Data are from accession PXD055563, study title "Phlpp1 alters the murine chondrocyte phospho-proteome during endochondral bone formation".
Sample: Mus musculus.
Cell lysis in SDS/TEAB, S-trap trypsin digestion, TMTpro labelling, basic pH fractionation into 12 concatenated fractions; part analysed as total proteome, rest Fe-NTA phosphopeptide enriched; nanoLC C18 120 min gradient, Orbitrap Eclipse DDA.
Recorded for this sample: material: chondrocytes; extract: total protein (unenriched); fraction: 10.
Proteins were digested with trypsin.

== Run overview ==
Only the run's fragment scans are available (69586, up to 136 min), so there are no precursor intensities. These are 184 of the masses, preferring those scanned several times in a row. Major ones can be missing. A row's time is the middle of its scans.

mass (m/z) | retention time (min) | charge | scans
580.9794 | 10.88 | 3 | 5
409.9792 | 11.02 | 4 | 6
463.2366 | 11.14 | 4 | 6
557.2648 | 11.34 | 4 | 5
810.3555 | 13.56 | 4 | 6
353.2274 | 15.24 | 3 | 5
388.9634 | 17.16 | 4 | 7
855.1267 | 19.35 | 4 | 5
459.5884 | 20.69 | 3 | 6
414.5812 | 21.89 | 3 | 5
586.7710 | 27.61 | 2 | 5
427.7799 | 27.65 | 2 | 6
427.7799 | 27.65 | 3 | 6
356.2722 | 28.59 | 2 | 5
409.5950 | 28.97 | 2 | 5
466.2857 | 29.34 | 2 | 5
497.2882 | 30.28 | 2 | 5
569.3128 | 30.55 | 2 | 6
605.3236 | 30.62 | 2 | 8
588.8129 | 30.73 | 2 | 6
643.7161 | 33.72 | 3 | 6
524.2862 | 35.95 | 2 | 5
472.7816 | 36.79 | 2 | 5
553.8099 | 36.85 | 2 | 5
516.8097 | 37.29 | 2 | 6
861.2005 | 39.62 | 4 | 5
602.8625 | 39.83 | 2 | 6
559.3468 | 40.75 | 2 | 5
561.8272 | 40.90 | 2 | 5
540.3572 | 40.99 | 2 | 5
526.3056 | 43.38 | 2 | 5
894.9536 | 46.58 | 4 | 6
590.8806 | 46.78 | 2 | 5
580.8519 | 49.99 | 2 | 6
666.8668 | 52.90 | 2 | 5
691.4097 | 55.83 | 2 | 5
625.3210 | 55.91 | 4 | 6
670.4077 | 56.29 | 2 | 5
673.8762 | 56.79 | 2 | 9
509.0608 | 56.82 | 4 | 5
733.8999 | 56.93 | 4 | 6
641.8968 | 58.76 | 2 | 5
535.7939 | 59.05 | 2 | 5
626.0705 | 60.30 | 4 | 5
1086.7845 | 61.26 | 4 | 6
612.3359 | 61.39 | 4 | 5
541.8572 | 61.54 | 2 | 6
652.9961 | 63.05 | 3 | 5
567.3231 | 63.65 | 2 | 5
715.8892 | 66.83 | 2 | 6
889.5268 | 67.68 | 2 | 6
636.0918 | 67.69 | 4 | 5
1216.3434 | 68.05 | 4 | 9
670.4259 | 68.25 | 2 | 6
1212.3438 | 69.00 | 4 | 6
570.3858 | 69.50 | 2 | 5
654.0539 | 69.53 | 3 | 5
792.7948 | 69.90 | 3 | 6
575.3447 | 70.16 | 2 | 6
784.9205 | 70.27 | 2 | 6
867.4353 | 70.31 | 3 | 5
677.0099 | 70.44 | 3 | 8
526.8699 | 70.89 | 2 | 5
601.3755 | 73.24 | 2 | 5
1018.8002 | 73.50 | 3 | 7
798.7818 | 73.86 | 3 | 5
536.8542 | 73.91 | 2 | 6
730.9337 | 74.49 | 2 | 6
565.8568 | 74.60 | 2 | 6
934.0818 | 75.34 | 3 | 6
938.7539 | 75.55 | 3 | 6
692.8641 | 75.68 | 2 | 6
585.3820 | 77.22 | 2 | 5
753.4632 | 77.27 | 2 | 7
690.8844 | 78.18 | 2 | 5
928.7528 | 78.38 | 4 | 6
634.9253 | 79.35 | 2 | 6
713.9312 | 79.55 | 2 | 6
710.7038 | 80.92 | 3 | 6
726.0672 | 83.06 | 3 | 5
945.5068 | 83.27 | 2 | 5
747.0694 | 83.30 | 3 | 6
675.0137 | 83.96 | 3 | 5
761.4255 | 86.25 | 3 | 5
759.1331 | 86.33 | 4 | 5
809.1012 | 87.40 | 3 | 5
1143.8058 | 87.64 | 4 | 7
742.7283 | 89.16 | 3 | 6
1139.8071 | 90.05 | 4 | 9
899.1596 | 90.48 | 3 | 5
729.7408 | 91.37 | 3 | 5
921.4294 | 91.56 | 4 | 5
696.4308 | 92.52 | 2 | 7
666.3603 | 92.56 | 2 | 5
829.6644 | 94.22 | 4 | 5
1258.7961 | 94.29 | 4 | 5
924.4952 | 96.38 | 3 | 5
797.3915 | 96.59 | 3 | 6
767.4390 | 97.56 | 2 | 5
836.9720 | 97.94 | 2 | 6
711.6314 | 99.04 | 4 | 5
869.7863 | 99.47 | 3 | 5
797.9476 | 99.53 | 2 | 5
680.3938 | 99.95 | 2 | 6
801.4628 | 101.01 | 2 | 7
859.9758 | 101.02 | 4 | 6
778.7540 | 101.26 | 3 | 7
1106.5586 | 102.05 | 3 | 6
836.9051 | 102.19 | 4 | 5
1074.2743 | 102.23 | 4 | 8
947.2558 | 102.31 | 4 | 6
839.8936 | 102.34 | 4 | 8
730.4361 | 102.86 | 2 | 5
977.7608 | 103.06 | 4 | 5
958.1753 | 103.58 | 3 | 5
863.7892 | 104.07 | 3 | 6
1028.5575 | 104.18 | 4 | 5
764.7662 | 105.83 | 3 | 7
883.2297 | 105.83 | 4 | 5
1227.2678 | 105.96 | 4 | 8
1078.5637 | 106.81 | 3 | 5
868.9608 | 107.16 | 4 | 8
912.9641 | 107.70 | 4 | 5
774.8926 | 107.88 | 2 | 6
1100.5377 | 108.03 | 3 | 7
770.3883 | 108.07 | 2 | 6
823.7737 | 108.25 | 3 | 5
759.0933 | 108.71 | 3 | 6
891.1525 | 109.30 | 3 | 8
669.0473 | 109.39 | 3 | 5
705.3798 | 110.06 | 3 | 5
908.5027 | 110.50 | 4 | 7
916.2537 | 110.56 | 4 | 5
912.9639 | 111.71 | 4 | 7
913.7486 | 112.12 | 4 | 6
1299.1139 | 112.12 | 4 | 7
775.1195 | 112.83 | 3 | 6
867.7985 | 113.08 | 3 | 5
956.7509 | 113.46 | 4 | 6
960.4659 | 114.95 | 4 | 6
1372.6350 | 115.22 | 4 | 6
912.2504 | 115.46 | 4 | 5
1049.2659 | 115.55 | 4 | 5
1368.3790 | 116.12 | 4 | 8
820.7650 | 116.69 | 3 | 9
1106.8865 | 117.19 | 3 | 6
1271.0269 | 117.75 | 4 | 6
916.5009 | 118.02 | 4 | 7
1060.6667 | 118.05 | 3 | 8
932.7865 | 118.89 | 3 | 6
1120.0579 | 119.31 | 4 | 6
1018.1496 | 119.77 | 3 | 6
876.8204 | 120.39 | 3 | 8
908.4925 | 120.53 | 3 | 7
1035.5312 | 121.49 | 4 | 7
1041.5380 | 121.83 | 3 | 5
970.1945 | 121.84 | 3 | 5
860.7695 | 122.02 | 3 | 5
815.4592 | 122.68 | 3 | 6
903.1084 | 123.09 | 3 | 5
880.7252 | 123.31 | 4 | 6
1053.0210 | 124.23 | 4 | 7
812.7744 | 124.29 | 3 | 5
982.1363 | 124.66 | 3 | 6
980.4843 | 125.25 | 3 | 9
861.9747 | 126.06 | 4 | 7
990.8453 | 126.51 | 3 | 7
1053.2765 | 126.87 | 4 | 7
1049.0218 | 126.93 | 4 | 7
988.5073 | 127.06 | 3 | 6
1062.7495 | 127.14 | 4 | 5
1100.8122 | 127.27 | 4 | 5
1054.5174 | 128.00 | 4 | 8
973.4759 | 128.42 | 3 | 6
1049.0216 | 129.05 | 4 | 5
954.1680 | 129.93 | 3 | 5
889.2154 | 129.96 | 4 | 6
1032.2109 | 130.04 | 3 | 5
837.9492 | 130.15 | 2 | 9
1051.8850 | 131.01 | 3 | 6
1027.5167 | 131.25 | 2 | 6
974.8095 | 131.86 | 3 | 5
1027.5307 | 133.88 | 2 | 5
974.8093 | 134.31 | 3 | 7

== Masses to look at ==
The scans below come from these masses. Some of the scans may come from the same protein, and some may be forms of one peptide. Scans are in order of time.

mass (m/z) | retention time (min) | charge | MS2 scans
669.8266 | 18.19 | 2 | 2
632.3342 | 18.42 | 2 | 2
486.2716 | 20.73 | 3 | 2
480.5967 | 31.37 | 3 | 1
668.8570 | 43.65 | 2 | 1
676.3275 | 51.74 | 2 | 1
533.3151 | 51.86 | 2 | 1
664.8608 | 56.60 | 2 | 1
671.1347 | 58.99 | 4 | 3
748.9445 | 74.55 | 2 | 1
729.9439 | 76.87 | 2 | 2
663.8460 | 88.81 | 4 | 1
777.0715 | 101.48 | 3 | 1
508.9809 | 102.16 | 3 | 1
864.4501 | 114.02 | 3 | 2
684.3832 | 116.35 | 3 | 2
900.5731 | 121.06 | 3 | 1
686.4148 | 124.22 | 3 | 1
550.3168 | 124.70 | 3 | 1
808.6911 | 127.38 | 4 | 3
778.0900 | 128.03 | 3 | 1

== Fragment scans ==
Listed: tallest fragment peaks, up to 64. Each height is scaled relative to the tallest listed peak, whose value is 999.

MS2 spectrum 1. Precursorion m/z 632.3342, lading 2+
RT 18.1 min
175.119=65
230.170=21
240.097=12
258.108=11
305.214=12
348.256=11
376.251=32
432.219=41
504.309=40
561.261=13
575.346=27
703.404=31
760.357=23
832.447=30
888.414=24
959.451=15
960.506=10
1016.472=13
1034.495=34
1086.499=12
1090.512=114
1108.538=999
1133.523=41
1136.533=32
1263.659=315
Labelled peaks: 175.119 is y1, 305.214 is tag ion, 348.256 is a1, 376.251 is b1, 432.219 is y3, 504.309 is b2, 561.261 is y4, 575.346 is b3, 703.404 is b4, 760.357 is y6, 832.447 is b5, 888.414 is y7, 960.506 is b6, 1263.659 is parent
Best match: (+304.21)-AQAQEQER
Posterior probability: 99%
Close rivals: none

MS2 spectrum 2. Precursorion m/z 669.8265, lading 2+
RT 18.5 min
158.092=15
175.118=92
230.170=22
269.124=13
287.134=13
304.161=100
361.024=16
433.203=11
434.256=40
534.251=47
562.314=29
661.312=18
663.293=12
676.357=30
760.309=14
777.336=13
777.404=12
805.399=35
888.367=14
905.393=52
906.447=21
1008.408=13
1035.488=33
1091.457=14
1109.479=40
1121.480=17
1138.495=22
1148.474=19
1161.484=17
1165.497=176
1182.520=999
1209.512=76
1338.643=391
Labelled peaks: 158.092 is y1-NH3, 175.118 is y1, 287.134 is y2-NH3, 304.161 is y2, 433.203 is y3, 434.256 is b1, 534.251 is y4, 562.314 is b2, 661.312 is parent-NH3^2+, 663.293 is y5, 676.357 is b3, 760.309 is y6-NH3, 777.336 is y6, 777.404 is a4, 805.399 is b4, 888.367 is y7-NH3, 905.393 is y7, 906.447 is b5, 1035.488 is b6, 1338.643 is parent
Best match: (+304.21)-EQNETEER
Posterior probability: 99%
Close rivals: none

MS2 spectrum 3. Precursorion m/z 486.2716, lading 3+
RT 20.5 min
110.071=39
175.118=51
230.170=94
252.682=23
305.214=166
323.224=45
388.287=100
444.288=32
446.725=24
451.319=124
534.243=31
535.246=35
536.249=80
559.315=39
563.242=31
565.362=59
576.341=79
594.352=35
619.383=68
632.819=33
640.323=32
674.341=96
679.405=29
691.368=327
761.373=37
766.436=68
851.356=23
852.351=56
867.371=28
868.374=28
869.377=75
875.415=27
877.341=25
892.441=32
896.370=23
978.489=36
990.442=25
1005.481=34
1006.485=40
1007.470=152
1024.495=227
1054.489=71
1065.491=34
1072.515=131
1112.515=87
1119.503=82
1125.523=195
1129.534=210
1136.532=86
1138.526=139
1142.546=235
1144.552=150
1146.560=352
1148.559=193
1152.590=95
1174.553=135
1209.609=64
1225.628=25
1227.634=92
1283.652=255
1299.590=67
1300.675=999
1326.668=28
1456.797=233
Labelled peaks: 305.214 is tag ion, 446.725 is b5^2+, 451.319 is y1, 559.315 is b2-NH3, 565.362 is y2, 576.341 is b2, 674.341 is b3-NH3, 679.405 is y3, 691.368 is b3, 761.373 is b4-NH3, 766.436 is y4, 875.415 is b5-NH3, 892.441 is b5, 978.489 is a6, 1006.485 is b6, 1456.797 is parent
Best match: (+304.21)-RDDSNNK(+304.21)
Posterior probability: 99%
Close rivals: none

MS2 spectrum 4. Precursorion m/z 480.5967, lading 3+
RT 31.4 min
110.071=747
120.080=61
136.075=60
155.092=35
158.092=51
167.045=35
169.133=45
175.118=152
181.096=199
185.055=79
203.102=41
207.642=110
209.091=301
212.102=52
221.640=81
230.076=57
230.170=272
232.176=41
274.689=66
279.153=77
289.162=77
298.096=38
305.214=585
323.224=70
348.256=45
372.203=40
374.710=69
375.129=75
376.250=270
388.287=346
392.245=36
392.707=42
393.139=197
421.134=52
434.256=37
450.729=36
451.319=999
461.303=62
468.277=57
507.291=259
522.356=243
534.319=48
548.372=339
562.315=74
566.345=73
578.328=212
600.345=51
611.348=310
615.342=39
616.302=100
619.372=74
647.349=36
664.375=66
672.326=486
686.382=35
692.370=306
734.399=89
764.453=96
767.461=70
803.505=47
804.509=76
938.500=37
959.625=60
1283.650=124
Labelled peaks: 110.071 is imm(H), 305.214 is tag ion, 348.256 is a1, 374.710 is y3^2+, 376.250 is b1, 451.319 is y1, 507.291 is b2, 578.328 is b3, 611.348 is y2, 664.375 is a4, 692.370 is b4
Best match: (+304.21)-AMANHC(+57.02)K(+304.21)
Posterior probability: 99%
Close rivals: none

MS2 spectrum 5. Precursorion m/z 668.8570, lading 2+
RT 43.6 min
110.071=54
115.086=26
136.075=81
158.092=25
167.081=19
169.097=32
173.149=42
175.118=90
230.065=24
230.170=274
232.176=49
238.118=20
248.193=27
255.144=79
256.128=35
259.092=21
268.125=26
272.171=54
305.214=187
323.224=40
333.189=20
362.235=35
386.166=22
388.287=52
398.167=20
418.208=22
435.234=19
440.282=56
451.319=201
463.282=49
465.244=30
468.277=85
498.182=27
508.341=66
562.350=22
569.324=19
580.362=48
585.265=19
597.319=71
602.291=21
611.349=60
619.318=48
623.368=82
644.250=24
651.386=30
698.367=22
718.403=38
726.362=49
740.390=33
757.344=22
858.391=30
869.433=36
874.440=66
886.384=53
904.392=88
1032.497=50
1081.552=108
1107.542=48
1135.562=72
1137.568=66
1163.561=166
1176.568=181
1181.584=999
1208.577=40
Labelled peaks: 136.075 is imm(Y), 158.092 is y1-NH3, 175.118 is y1, 255.144 is y2-NH3, 272.171 is y2, 305.214 is tag ion, 362.235 is b1, 418.208 is y3-NH3, 435.234 is y3, 463.282 is b2, 602.291 is y5-NH3, 619.318 is y5, 718.403 is b5, 874.440 is y8
Best match: (+304.21)-GTPGTPSYPR
Posterior probability: 75%
Close rivals: none

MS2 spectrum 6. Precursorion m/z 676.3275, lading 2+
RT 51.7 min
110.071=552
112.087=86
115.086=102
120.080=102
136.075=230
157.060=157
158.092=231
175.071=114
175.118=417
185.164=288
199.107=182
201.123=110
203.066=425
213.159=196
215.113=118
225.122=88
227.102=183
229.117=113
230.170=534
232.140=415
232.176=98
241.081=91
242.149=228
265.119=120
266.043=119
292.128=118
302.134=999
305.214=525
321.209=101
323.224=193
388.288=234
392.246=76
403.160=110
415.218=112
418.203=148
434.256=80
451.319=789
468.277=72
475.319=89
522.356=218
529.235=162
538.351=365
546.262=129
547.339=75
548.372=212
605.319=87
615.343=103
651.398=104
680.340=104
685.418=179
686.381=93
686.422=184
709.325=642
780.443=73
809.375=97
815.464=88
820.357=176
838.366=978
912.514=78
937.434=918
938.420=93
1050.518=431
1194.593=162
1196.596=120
Labelled peaks: 112.087 is imm(R-NH3), 136.075 is imm(Y), 158.092 is y1-NH3, 175.071 is a2, 175.118 is y1, 185.164 is int VL-CO, 201.123 is int VE-CO, 203.066 is b2, 213.159 is int VL, 215.113 is y2-NH3, 229.117 is int VE, 232.140 is y2, 292.128 is int YQ, 302.134 is b3, 415.218 is b4, 418.203 is y4, 529.235 is y5-NH3, 546.262 is y5, 709.325 is y6, 820.357 is y7-H2O, 838.366 is y7, 937.434 is y8, 1050.518 is y9
Best match: SDVLVEYQGEGR
Posterior probability: 99%
Close rivals: none

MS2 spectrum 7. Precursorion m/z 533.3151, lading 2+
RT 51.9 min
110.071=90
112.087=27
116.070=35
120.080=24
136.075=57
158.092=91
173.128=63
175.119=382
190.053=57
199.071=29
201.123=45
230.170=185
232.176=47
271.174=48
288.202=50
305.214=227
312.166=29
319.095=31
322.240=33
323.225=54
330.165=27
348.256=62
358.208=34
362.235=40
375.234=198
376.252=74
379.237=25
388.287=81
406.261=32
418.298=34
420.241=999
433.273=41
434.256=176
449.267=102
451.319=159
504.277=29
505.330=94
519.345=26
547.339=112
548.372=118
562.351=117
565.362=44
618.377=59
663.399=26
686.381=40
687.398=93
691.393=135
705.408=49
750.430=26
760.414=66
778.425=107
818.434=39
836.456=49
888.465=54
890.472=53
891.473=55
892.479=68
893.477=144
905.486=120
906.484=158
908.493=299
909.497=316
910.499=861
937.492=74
Labelled peaks: 112.087 is imm(R-NH3), 158.092 is y1-NH3, 175.119 is y1, 271.174 is y2-NH3, 288.202 is y2, 305.214 is tag ion, 330.165 is int SIE, 358.208 is y3-NH3, 362.235 is b1, 375.234 is y3, 449.267 is b2, 504.277 is y4, 562.351 is b3, 663.399 is a4, 686.381 is y6-H2O, 691.393 is b4, 750.430 is a5, 760.414 is b5-H2O, 778.425 is b5
Best match: (+304.21)-GSIESLR
Posterior probability: 99%
Close rivals: none

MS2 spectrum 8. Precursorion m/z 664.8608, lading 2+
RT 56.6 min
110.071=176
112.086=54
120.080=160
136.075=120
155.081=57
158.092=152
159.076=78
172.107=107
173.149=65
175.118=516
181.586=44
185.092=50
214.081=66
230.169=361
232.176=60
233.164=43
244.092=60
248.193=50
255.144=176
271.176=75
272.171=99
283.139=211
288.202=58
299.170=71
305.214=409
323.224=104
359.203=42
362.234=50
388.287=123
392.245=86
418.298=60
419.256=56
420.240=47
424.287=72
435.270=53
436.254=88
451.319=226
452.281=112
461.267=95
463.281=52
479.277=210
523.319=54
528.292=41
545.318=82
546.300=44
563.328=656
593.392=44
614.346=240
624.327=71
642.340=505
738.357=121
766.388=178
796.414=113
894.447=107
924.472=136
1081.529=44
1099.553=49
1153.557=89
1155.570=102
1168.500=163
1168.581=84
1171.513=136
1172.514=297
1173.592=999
Labelled peaks: 112.086 is imm(R-NH3), 120.080 is imm(F), 158.092 is y1-NH3, 175.118 is y1, 271.176 is y2-NH3, 288.202 is y2, 305.214 is tag ion, 362.234 is b1, 435.270 is y3, 463.281 is b2, 545.318 is y4-H2O, 546.300 is y4-NH3, 563.328 is y4, 766.388 is b5, 894.447 is b6
Best match: (+304.21)-GTTSDQFLR
Posterior probability: 99%
Close rivals: none

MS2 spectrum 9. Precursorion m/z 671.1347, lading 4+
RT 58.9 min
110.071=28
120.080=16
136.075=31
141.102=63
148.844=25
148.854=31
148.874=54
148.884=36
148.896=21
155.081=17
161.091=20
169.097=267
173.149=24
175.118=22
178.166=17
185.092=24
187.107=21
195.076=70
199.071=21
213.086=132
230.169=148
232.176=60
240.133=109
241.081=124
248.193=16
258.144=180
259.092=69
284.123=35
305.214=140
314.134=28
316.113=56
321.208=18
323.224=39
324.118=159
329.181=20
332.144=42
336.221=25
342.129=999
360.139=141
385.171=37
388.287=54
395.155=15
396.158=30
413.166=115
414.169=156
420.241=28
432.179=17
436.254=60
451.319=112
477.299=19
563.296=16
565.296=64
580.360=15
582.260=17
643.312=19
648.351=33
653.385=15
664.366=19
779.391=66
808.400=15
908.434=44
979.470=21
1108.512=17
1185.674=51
Labelled peaks: 305.214 is tag ion, 436.254 is b1, 451.319 is y1, 565.296 is b2, 580.360 is y2, 664.366 is b3, 779.391 is b4, 908.434 is b5, 979.470 is b6, 1108.512 is b7
Best match: (+304.21)-MEVDEAEK(+304.21)K(+304.21)EEK(+304.21)
Posterior probability: 90%
Close rivals: none

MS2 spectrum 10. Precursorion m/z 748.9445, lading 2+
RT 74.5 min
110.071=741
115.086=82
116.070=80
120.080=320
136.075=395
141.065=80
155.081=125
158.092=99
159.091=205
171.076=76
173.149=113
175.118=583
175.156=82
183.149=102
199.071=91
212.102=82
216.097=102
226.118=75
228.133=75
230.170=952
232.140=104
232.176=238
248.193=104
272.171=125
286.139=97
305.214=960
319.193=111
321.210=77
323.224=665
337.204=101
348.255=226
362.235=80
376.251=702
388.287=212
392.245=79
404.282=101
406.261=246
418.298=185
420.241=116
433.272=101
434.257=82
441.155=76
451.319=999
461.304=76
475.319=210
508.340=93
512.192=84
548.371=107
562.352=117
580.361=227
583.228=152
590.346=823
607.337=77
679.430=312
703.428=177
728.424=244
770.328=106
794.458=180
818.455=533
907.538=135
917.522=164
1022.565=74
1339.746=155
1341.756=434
Labelled peaks: 305.214 is tag ion, 348.255 is a1, 376.251 is b1, 451.319 is y1, 475.319 is b2, 562.352 is a3, 580.361 is y2, 590.346 is b3, 679.430 is y3, 703.428 is b4, 794.458 is y4, 818.455 is b5, 907.538 is y5, 917.522 is b6, 1022.565 is y6
Best match: (+304.21)-AVDIDVEK(+304.21)
Posterior probability: 99%
Close rivals: none

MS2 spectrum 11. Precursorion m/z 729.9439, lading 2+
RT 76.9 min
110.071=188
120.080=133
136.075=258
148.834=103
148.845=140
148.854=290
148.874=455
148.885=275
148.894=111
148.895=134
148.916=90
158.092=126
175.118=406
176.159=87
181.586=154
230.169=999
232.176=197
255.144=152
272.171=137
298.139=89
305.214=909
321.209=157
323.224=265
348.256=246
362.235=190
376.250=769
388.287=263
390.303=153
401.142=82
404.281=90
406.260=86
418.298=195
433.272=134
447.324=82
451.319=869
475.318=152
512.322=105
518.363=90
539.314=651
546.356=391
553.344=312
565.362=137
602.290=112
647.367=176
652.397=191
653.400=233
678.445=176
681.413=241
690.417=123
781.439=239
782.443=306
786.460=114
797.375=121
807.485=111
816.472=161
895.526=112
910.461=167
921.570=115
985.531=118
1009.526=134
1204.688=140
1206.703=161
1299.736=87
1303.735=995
Labelled peaks: 136.075 is imm(Y), 305.214 is tag ion, 348.256 is a1, 376.250 is b1, 451.319 is y1, 539.314 is b2, 565.362 is y2, 652.397 is b3, 678.445 is y3, 781.439 is b4, 807.485 is y4
Best match: (+304.21)-AYIEINK(+304.21)
Posterior probability: 60%
Close rivals: (+304.21)-AYLEINK(+304.21) (confidence 35%)

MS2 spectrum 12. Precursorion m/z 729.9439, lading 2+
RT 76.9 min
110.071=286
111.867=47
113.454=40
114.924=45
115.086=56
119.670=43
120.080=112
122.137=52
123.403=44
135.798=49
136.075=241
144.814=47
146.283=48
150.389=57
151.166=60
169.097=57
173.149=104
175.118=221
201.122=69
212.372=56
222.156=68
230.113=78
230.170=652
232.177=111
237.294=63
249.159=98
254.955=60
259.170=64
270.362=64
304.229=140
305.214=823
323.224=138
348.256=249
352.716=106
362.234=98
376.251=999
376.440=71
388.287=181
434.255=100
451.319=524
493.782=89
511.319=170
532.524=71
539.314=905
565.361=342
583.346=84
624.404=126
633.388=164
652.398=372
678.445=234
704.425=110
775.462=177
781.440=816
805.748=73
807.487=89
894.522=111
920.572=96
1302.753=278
Labelled peaks: 136.075 is imm(Y), 305.214 is tag ion, 348.256 is a1, 376.251 is b1, 451.319 is y1, 511.319 is a2, 539.314 is b2, 565.361 is y2, 624.404 is a3, 652.398 is b3, 678.445 is y3, 781.440 is b4, 807.487 is y4, 894.522 is b5, 920.572 is y5
Best match: (+304.21)-AYIEINK(+304.21)
Posterior probability: 60%
Close rivals: (+304.21)-AYLEINK(+304.21) (confidence 40%)

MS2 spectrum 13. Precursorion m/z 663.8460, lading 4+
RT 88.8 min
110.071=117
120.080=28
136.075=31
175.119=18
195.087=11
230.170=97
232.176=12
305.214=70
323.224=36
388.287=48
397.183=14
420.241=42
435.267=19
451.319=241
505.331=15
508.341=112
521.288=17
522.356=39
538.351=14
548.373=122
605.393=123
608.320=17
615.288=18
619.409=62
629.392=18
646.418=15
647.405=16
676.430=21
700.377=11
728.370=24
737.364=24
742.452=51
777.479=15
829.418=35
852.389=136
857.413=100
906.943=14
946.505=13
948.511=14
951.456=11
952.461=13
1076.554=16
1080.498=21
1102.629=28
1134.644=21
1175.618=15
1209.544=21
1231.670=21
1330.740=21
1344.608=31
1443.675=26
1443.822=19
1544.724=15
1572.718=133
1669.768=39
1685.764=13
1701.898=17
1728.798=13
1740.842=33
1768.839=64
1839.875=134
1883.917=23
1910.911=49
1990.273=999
Labelled peaks: 110.071 is imm(H), 305.214 is tag ion, 420.241 is b1, 451.319 is y1, 521.288 is b2, 548.373 is y2, 605.393 is y3, 608.320 is b3, 737.364 is b4, 742.452 is y4, 852.389 is b5, 951.456 is b6, 952.461 is b6 isotope, 1080.498 is b7, 1209.544 is b8, 1231.670 is y9, 1330.740 is y10, 1443.822 is y11, 1544.724 is a11, 1572.718 is b11, 1669.768 is b12, 1701.898 is y13, 1740.842 is a13, 1768.839 is b13, 1839.875 is b14, 1910.911 is b15
Best match: (+304.21)-DTSEDVEELVEPVAAHGPK(+304.21) with a sodium ion in place of a proton (+21.982 Da) (unlocalised)
Posterior probability: 90%
Close rivals: none

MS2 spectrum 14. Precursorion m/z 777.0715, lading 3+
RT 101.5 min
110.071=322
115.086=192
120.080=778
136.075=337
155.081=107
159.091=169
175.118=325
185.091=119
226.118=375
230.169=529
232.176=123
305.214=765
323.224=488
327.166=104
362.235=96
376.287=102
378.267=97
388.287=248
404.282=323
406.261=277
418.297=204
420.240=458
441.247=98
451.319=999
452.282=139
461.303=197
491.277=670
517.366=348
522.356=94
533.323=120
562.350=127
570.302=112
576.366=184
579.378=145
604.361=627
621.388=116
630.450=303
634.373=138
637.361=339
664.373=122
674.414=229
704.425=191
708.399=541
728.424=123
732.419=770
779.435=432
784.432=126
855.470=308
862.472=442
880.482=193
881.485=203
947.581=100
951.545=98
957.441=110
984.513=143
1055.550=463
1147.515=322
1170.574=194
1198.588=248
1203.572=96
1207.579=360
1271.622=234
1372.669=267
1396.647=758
Labelled peaks: 120.080 is imm(F), 175.118 is y1, 305.214 is tag ion, 327.166 is int PQT, 420.240 is b1, 491.277 is b2, 570.302 is y4, 576.366 is a3, 604.361 is b3, 704.425 is a4, 732.419 is b4, 784.432 is y6, 855.470 is y7, 984.513 is y8, 1055.550 is y9, 1170.574 is y10, 1271.622 is y11, 1372.669 is y12
Best match: (+304.21)-DALQPQTTDAEATIFFTR
Posterior probability: 99%
Close rivals: none

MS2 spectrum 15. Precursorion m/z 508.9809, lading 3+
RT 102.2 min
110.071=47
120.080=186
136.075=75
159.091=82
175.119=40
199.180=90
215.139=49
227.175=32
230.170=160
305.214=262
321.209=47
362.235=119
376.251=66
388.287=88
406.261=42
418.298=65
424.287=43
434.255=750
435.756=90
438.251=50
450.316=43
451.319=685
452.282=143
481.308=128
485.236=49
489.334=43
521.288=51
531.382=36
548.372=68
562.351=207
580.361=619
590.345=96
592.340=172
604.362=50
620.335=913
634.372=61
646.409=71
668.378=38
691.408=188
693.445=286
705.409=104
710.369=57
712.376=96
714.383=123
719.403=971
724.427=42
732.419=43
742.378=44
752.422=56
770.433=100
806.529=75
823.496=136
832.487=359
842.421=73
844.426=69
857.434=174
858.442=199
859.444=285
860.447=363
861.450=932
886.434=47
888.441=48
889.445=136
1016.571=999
Labelled peaks: 159.091 is imm(W), 199.180 is int LL-CO, 227.175 is int LL, 305.214 is tag ion, 406.261 is a1, 434.255 is b1, 451.319 is y1, 562.351 is y2-H2O, 580.361 is y2, 592.340 is a2, 620.335 is b2, 691.408 is a3, 693.445 is y3, 719.403 is b3, 806.529 is y4, 832.487 is b4
Best match: (+304.21)-EWVLLEK(+304.21)
Posterior probability: 99%
Close rivals: none

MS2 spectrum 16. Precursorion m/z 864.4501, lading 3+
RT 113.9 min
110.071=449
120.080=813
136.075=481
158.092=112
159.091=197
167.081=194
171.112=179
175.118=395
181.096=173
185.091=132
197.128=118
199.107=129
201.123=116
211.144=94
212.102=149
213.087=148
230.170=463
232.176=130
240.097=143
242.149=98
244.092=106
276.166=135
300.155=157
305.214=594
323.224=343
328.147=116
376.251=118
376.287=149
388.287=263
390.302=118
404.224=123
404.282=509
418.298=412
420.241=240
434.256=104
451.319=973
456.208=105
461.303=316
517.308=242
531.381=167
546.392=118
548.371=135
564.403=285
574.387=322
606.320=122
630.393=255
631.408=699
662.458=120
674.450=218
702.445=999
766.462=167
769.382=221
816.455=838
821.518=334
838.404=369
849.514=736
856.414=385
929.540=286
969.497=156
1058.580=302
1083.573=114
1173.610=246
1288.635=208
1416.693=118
Labelled peaks: 136.075 is imm(Y), 159.091 is imm(W), 242.149 is int LGA, 244.092 is int GAD, 305.214 is tag ion, 420.241 is b1, 451.319 is y1, 546.392 is y2-H2O, 564.403 is y2, 606.320 is b2, 766.462 is y4, 769.382 is b3, 838.404 is b4-H2O, 856.414 is b4, 969.497 is b5
Best match: (+304.21)-DWYSILGADPSANMSDLK(+304.21)
Posterior probability: 90%
Close rivals: none

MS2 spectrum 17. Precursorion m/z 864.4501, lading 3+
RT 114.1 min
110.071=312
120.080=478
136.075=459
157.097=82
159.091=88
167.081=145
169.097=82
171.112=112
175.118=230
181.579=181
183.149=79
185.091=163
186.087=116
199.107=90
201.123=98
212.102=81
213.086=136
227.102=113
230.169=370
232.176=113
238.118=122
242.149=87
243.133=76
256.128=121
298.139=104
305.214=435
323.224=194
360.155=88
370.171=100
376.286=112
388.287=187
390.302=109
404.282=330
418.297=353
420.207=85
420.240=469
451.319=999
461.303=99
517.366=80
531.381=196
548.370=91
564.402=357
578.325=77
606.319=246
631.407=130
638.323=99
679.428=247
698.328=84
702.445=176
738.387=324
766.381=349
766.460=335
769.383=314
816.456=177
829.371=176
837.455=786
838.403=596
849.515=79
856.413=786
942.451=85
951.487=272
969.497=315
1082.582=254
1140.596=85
The same precursor as scan 16 and at about the same time. Recurring here: scan 16's b1, b2, b3, b4, b5, y1, y2 and y4.
Labelled peaks: 136.075 is imm(Y), 157.097 is int PS-CO, 159.091 is imm(W), 167.081 is int PS-H2O, 171.112 is int LG, 185.091 is int PS, 186.087 is int AN, 201.123 is int SI, 213.086 is int DP, 238.118 is int PSA-H2O, 242.149 is int LGA, 256.128 is int PSA, 305.214 is tag ion, 370.171 is int PSAN, 420.240 is b1, 451.319 is y1, 564.402 is y2, 578.325 is a2, 606.319 is b2, 679.428 is y3, 766.460 is y4, 769.383 is b3, 838.403 is b4-H2O, 856.413 is b4, 951.487 is b5-H2O, 969.497 is b5, 1082.582 is b6
Best match: (+304.21)-DWYSILGADPSANMSDLK(+304.21)
Posterior probability: 99%
Close rivals: none

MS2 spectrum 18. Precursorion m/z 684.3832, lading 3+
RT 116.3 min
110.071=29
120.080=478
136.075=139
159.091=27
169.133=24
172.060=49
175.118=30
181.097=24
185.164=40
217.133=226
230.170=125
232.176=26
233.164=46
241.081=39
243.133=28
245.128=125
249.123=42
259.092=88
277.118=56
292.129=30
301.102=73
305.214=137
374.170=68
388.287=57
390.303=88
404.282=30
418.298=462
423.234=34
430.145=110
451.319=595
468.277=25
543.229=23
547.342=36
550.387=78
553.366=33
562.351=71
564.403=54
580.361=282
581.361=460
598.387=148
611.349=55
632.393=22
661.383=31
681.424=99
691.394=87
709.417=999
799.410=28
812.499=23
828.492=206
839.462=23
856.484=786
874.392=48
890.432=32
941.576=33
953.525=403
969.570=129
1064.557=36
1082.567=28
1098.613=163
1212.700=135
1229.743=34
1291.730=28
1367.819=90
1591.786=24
Labelled peaks: 120.080 is imm(F), 136.075 is imm(Y), 217.133 is int PF-CO, 241.081 is int EE-H2O, 243.133 is int IE, 245.128 is int PF, 249.123 is int FE-CO, 259.092 is int EE, 277.118 is int FE, 292.129 is int YQ, 305.214 is tag ion, 374.170 is int EPF, 390.303 is a1, 418.298 is b1, 451.319 is y1, 553.366 is a2, 562.351 is y2-H2O, 580.361 is y2, 581.361 is b2, 681.424 is a3, 691.394 is y3-H2O, 709.417 is b3, 828.492 is a4, 839.462 is b4-NH3, 856.484 is b4, 941.576 is a5, 953.525 is y5, 969.570 is b5, 1064.557 is y6-H2O, 1082.567 is y6, 1098.613 is b6
Best match: (+304.21)-LYQFIEPFEEK(+304.21)
Posterior probability: 99%
Close rivals: none

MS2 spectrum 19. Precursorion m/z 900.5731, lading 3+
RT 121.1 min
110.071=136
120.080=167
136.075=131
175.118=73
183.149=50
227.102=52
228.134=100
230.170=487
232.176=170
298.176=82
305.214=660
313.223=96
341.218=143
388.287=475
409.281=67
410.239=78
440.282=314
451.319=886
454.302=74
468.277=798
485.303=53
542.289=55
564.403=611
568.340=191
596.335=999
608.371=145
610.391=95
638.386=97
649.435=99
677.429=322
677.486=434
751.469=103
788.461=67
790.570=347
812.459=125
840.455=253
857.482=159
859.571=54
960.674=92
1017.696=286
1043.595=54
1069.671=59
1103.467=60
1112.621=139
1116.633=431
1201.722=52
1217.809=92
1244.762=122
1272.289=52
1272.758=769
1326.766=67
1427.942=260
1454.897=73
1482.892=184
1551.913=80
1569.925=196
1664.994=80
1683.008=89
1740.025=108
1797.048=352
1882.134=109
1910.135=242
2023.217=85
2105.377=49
Labelled peaks: 120.080 is imm(F), 136.075 is imm(Y), 228.134 is int IGG, 298.176 is int PLS, 305.214 is tag ion, 341.218 is int IGGI, 440.282 is a1, 451.319 is y1, 468.277 is b1, 564.403 is y2, 568.340 is a2, 596.335 is b2, 677.429 is int PFK(+304.21), 677.486 is y3, 790.570 is y4, 812.459 is a4, 840.455 is b4, 960.674 is y6, 1017.696 is y7, 1217.809 is y9, 1244.762 is a5, 1272.758 is b5, 1427.942 is y11, 1454.897 is a7, 1482.892 is b7, 1551.913 is b8-H2O, 1569.925 is b8, 1664.994 is b9-H2O, 1683.008 is b9, 1740.025 is b10, 1797.048 is b11, 1882.134 is a12, 1910.135 is b12, 2023.217 is b13
Best match: (+304.21)-YQPFK(+304.21)PLSIGGIIILK(+304.21)
Posterior probability: 99%
Close rivals: none

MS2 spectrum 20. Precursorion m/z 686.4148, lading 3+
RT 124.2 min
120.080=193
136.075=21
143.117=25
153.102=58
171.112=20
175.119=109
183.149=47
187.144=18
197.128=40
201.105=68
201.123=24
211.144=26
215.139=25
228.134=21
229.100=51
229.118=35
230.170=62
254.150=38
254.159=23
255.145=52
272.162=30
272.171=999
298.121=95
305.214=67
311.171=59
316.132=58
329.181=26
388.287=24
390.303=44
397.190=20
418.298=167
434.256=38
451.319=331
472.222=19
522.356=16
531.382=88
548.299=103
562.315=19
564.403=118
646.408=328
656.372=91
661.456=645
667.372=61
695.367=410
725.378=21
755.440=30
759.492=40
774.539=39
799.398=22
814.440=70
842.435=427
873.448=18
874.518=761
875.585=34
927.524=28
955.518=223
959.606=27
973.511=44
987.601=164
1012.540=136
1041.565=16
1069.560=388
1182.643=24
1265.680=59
Labelled peaks: 120.080 is imm(F), 143.117 is int LG-CO, 171.112 is int LG, 183.149 is int LP-CO, 187.144 is int IT-CO, 197.128 is int IT-H2O, 211.144 is int LP, 215.139 is int IT, 228.134 is int LGG, 254.150 is int GIT-H2O, 272.162 is int GIT, 305.214 is tag ion, 329.181 is int GGIT, 434.256 is b1, 451.319 is y1, 548.299 is b2, 564.403 is y2, 661.456 is y3, 667.372 is a3, 695.367 is b3, 774.539 is y4, 814.440 is a4, 842.435 is b4, 875.585 is y5, 927.524 is a5, 955.518 is b5, 1012.540 is b6, 1041.565 is a7, 1069.560 is b7, 1182.643 is b8, 1265.680 is b9-H2O
Best match: (+304.21)-ENFFLGGITLPLK(+304.21)
Posterior probability: 99%
Close rivals: none
Probable second peptide in the scan: (+304.21)-ILDIDIPMSVGVIDPR (3+, m/z 686.39): 175.119 is y1, 272.171 is y2, 531.382 is b2, 646.408 is b3, 656.372 is y6, 755.440 is y7, 759.492 is b4, 874.518 is b5, 973.511 is y9, 987.601 is b6

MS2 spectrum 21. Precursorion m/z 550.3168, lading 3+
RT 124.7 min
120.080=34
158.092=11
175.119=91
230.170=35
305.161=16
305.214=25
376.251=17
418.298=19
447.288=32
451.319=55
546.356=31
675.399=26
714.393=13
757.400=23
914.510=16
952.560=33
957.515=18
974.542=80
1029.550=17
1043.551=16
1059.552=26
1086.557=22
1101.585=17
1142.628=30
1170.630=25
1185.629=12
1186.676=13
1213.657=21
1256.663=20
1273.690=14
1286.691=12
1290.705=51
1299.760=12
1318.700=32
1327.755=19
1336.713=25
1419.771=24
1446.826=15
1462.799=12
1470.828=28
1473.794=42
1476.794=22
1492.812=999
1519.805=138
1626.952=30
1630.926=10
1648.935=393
Labelled peaks: 120.080 is imm(F), 158.092 is y1-NH3, 175.119 is y1, 305.161 is y2-NH3, 305.214 is tag ion, 376.251 is b1, 447.288 is b2, 546.356 is b3, 952.560 is y8, 1086.557 is y9-NH3, 1101.585 is b8, 1185.629 is y10-NH3, 1256.663 is y11-NH3, 1273.690 is y11, 1299.760 is a10, 1327.755 is b10, 1648.935 is parent
Best match: (+304.21)-AAVESLGFILFR and a sodium ion in place of a proton (+21.982 Da), position not fixed by the fragments
Posterior probability: 40%
Close rivals: none

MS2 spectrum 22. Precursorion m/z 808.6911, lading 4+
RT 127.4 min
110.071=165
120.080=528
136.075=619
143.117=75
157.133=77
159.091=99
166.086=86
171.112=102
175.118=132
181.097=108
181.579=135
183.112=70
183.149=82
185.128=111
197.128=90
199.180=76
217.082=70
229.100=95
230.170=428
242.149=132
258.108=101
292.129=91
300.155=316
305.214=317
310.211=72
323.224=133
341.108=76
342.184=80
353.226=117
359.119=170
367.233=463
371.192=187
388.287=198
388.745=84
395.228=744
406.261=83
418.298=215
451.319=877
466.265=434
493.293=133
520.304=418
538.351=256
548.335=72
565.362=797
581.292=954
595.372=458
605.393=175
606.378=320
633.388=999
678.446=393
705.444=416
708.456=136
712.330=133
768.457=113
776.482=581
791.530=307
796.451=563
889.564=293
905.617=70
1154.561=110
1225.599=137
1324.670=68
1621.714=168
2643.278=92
Labelled peaks: 136.075 is imm(Y), 242.149 is int AGL, 258.108 is int GEA, 305.214 is tag ion, 359.119 is int QDD, 406.261 is b1, 451.319 is y1, 520.304 is b2, 538.351 is y2, 595.372 is y3, 605.393 is a3, 633.388 is b3, 708.456 is y4, 768.457 is a4, 796.451 is b4, 1154.561 is b7, 1225.599 is b8, 1324.670 is b9
Best match: (+304.21)-TNLYQDDAVTGEAAGLALGLVM(+15.99)LGSK(+304.21)
Posterior probability: 90%
Close rivals: none

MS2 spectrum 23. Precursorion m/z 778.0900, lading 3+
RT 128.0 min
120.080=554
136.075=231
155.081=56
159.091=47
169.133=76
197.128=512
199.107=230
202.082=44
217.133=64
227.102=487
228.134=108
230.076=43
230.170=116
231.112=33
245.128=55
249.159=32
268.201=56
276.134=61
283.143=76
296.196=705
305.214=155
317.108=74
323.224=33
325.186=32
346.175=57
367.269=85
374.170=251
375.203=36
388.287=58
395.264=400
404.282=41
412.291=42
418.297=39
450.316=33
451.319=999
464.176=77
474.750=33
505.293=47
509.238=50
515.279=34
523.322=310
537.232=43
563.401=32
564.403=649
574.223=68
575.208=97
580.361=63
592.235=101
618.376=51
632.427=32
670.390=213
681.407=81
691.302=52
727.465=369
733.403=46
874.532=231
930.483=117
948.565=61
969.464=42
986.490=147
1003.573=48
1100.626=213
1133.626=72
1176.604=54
Labelled peaks: nothing assigned
Best match: no reliable match

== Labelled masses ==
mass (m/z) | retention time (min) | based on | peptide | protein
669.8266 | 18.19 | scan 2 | (+304.21)-EQNETEER | Znf638
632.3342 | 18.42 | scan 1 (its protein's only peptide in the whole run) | (+304.21)-AQAQEQER | Tfe3 (rests on one peptide)
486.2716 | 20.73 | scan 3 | (+304.21)-RDDSNNK(+304.21) | Znf638
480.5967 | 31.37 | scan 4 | (+304.21)-AMANHC(+57.02)K(+304.21) | Znf638
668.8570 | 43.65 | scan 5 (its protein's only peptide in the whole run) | (+304.21)-GTPGTPSYPR (uncertain) | Map2, if the peptide is right (rests on one peptide)
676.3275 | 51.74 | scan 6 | SDVLVEYQGEGR | Gns
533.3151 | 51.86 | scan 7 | (+304.21)-GSIESLR | Xpo4
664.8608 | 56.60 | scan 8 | (+304.21)-GTTSDQFLR | Psmd1
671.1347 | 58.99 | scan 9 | (+304.21)-MEVDEAEK(+304.21)K(+304.21)EEK(+304.21) | Psmd1
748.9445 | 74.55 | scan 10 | (+304.21)-AVDIDVEK(+304.21) | Pik3c2a
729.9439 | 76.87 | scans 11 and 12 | (+304.21)-AYIEINK(+304.21) (I or L uncertain) | Znf638 (or a close relative)
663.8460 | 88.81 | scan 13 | (+304.21)-DTSEDVEELVEPVAAHGPK(+304.21) + a sodium ion in place of a proton (+21.982 Da) (site open) | Psmd1
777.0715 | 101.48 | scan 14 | (+304.21)-DALQPQTTDAEATIFFTR | Pik3c2a
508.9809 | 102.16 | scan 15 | (+304.21)-EWVLLEK(+304.21) | Xpo4
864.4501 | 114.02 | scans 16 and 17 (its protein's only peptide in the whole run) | (+304.21)-DWYSILGADPSANMSDLK(+304.21) | Dnajc24 (rests on one peptide)
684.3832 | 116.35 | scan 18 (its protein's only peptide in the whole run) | (+304.21)-LYQFIEPFEEK(+304.21) | Cnot10 (rests on one peptide)
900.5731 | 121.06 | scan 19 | (+304.21)-YQPFK(+304.21)PLSIGGIIILK(+304.21) | Psmd1
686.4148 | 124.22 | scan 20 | (+304.21)-ENFFLGGITLPLK(+304.21) | Pik3c2a
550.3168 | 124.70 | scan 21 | (+304.21)-AAVESLGFILFR and a sodium ion in place of a proton (+21.982 Da), position not fixed by the fragments (only a guess) | Psmd1, if the peptide is right
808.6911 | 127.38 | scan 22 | (+304.21)-TNLYQDDAVTGEAAGLALGLVM(+15.99)LGSK(+304.21) | Psmd1
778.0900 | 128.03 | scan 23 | unassigned | -

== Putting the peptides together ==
- Scans 2, 3, 4, 11 and 12: 4 peptides of Zinc finger protein 638 (Znf638, Q61464). These scans cover residues 941-947, 1499-1505, 1924-1930 and 1950-1957 of its 1960 residues. 1 of the peptides could also come from a close relative.
- Scans 7 and 15: 2 peptides of Exportin-4 (Xpo4, Q9ESJ0). These scans cover residues 81-94 of its 1151 residues.
- Scans 8, 9, 13, 19 and 22: 5 peptides of 26S proteasome non-ATPase regulatory subunit 1 (Psmd1, Q3TXS7). These scans cover residues 379-387, 499-524, 854-865 and 900-934 of its 953 residues. Scan 21 may belong here too.
- Scans 10, 14 and 20: 3 peptides of Phosphatidylinositol 4-phosphate 3-kinase C2 domain-containing subunit alpha (Pik3c2a, Q61194). These scans cover residues 87-94, 1356-1373 and 1654-1666 of its 1686 residues.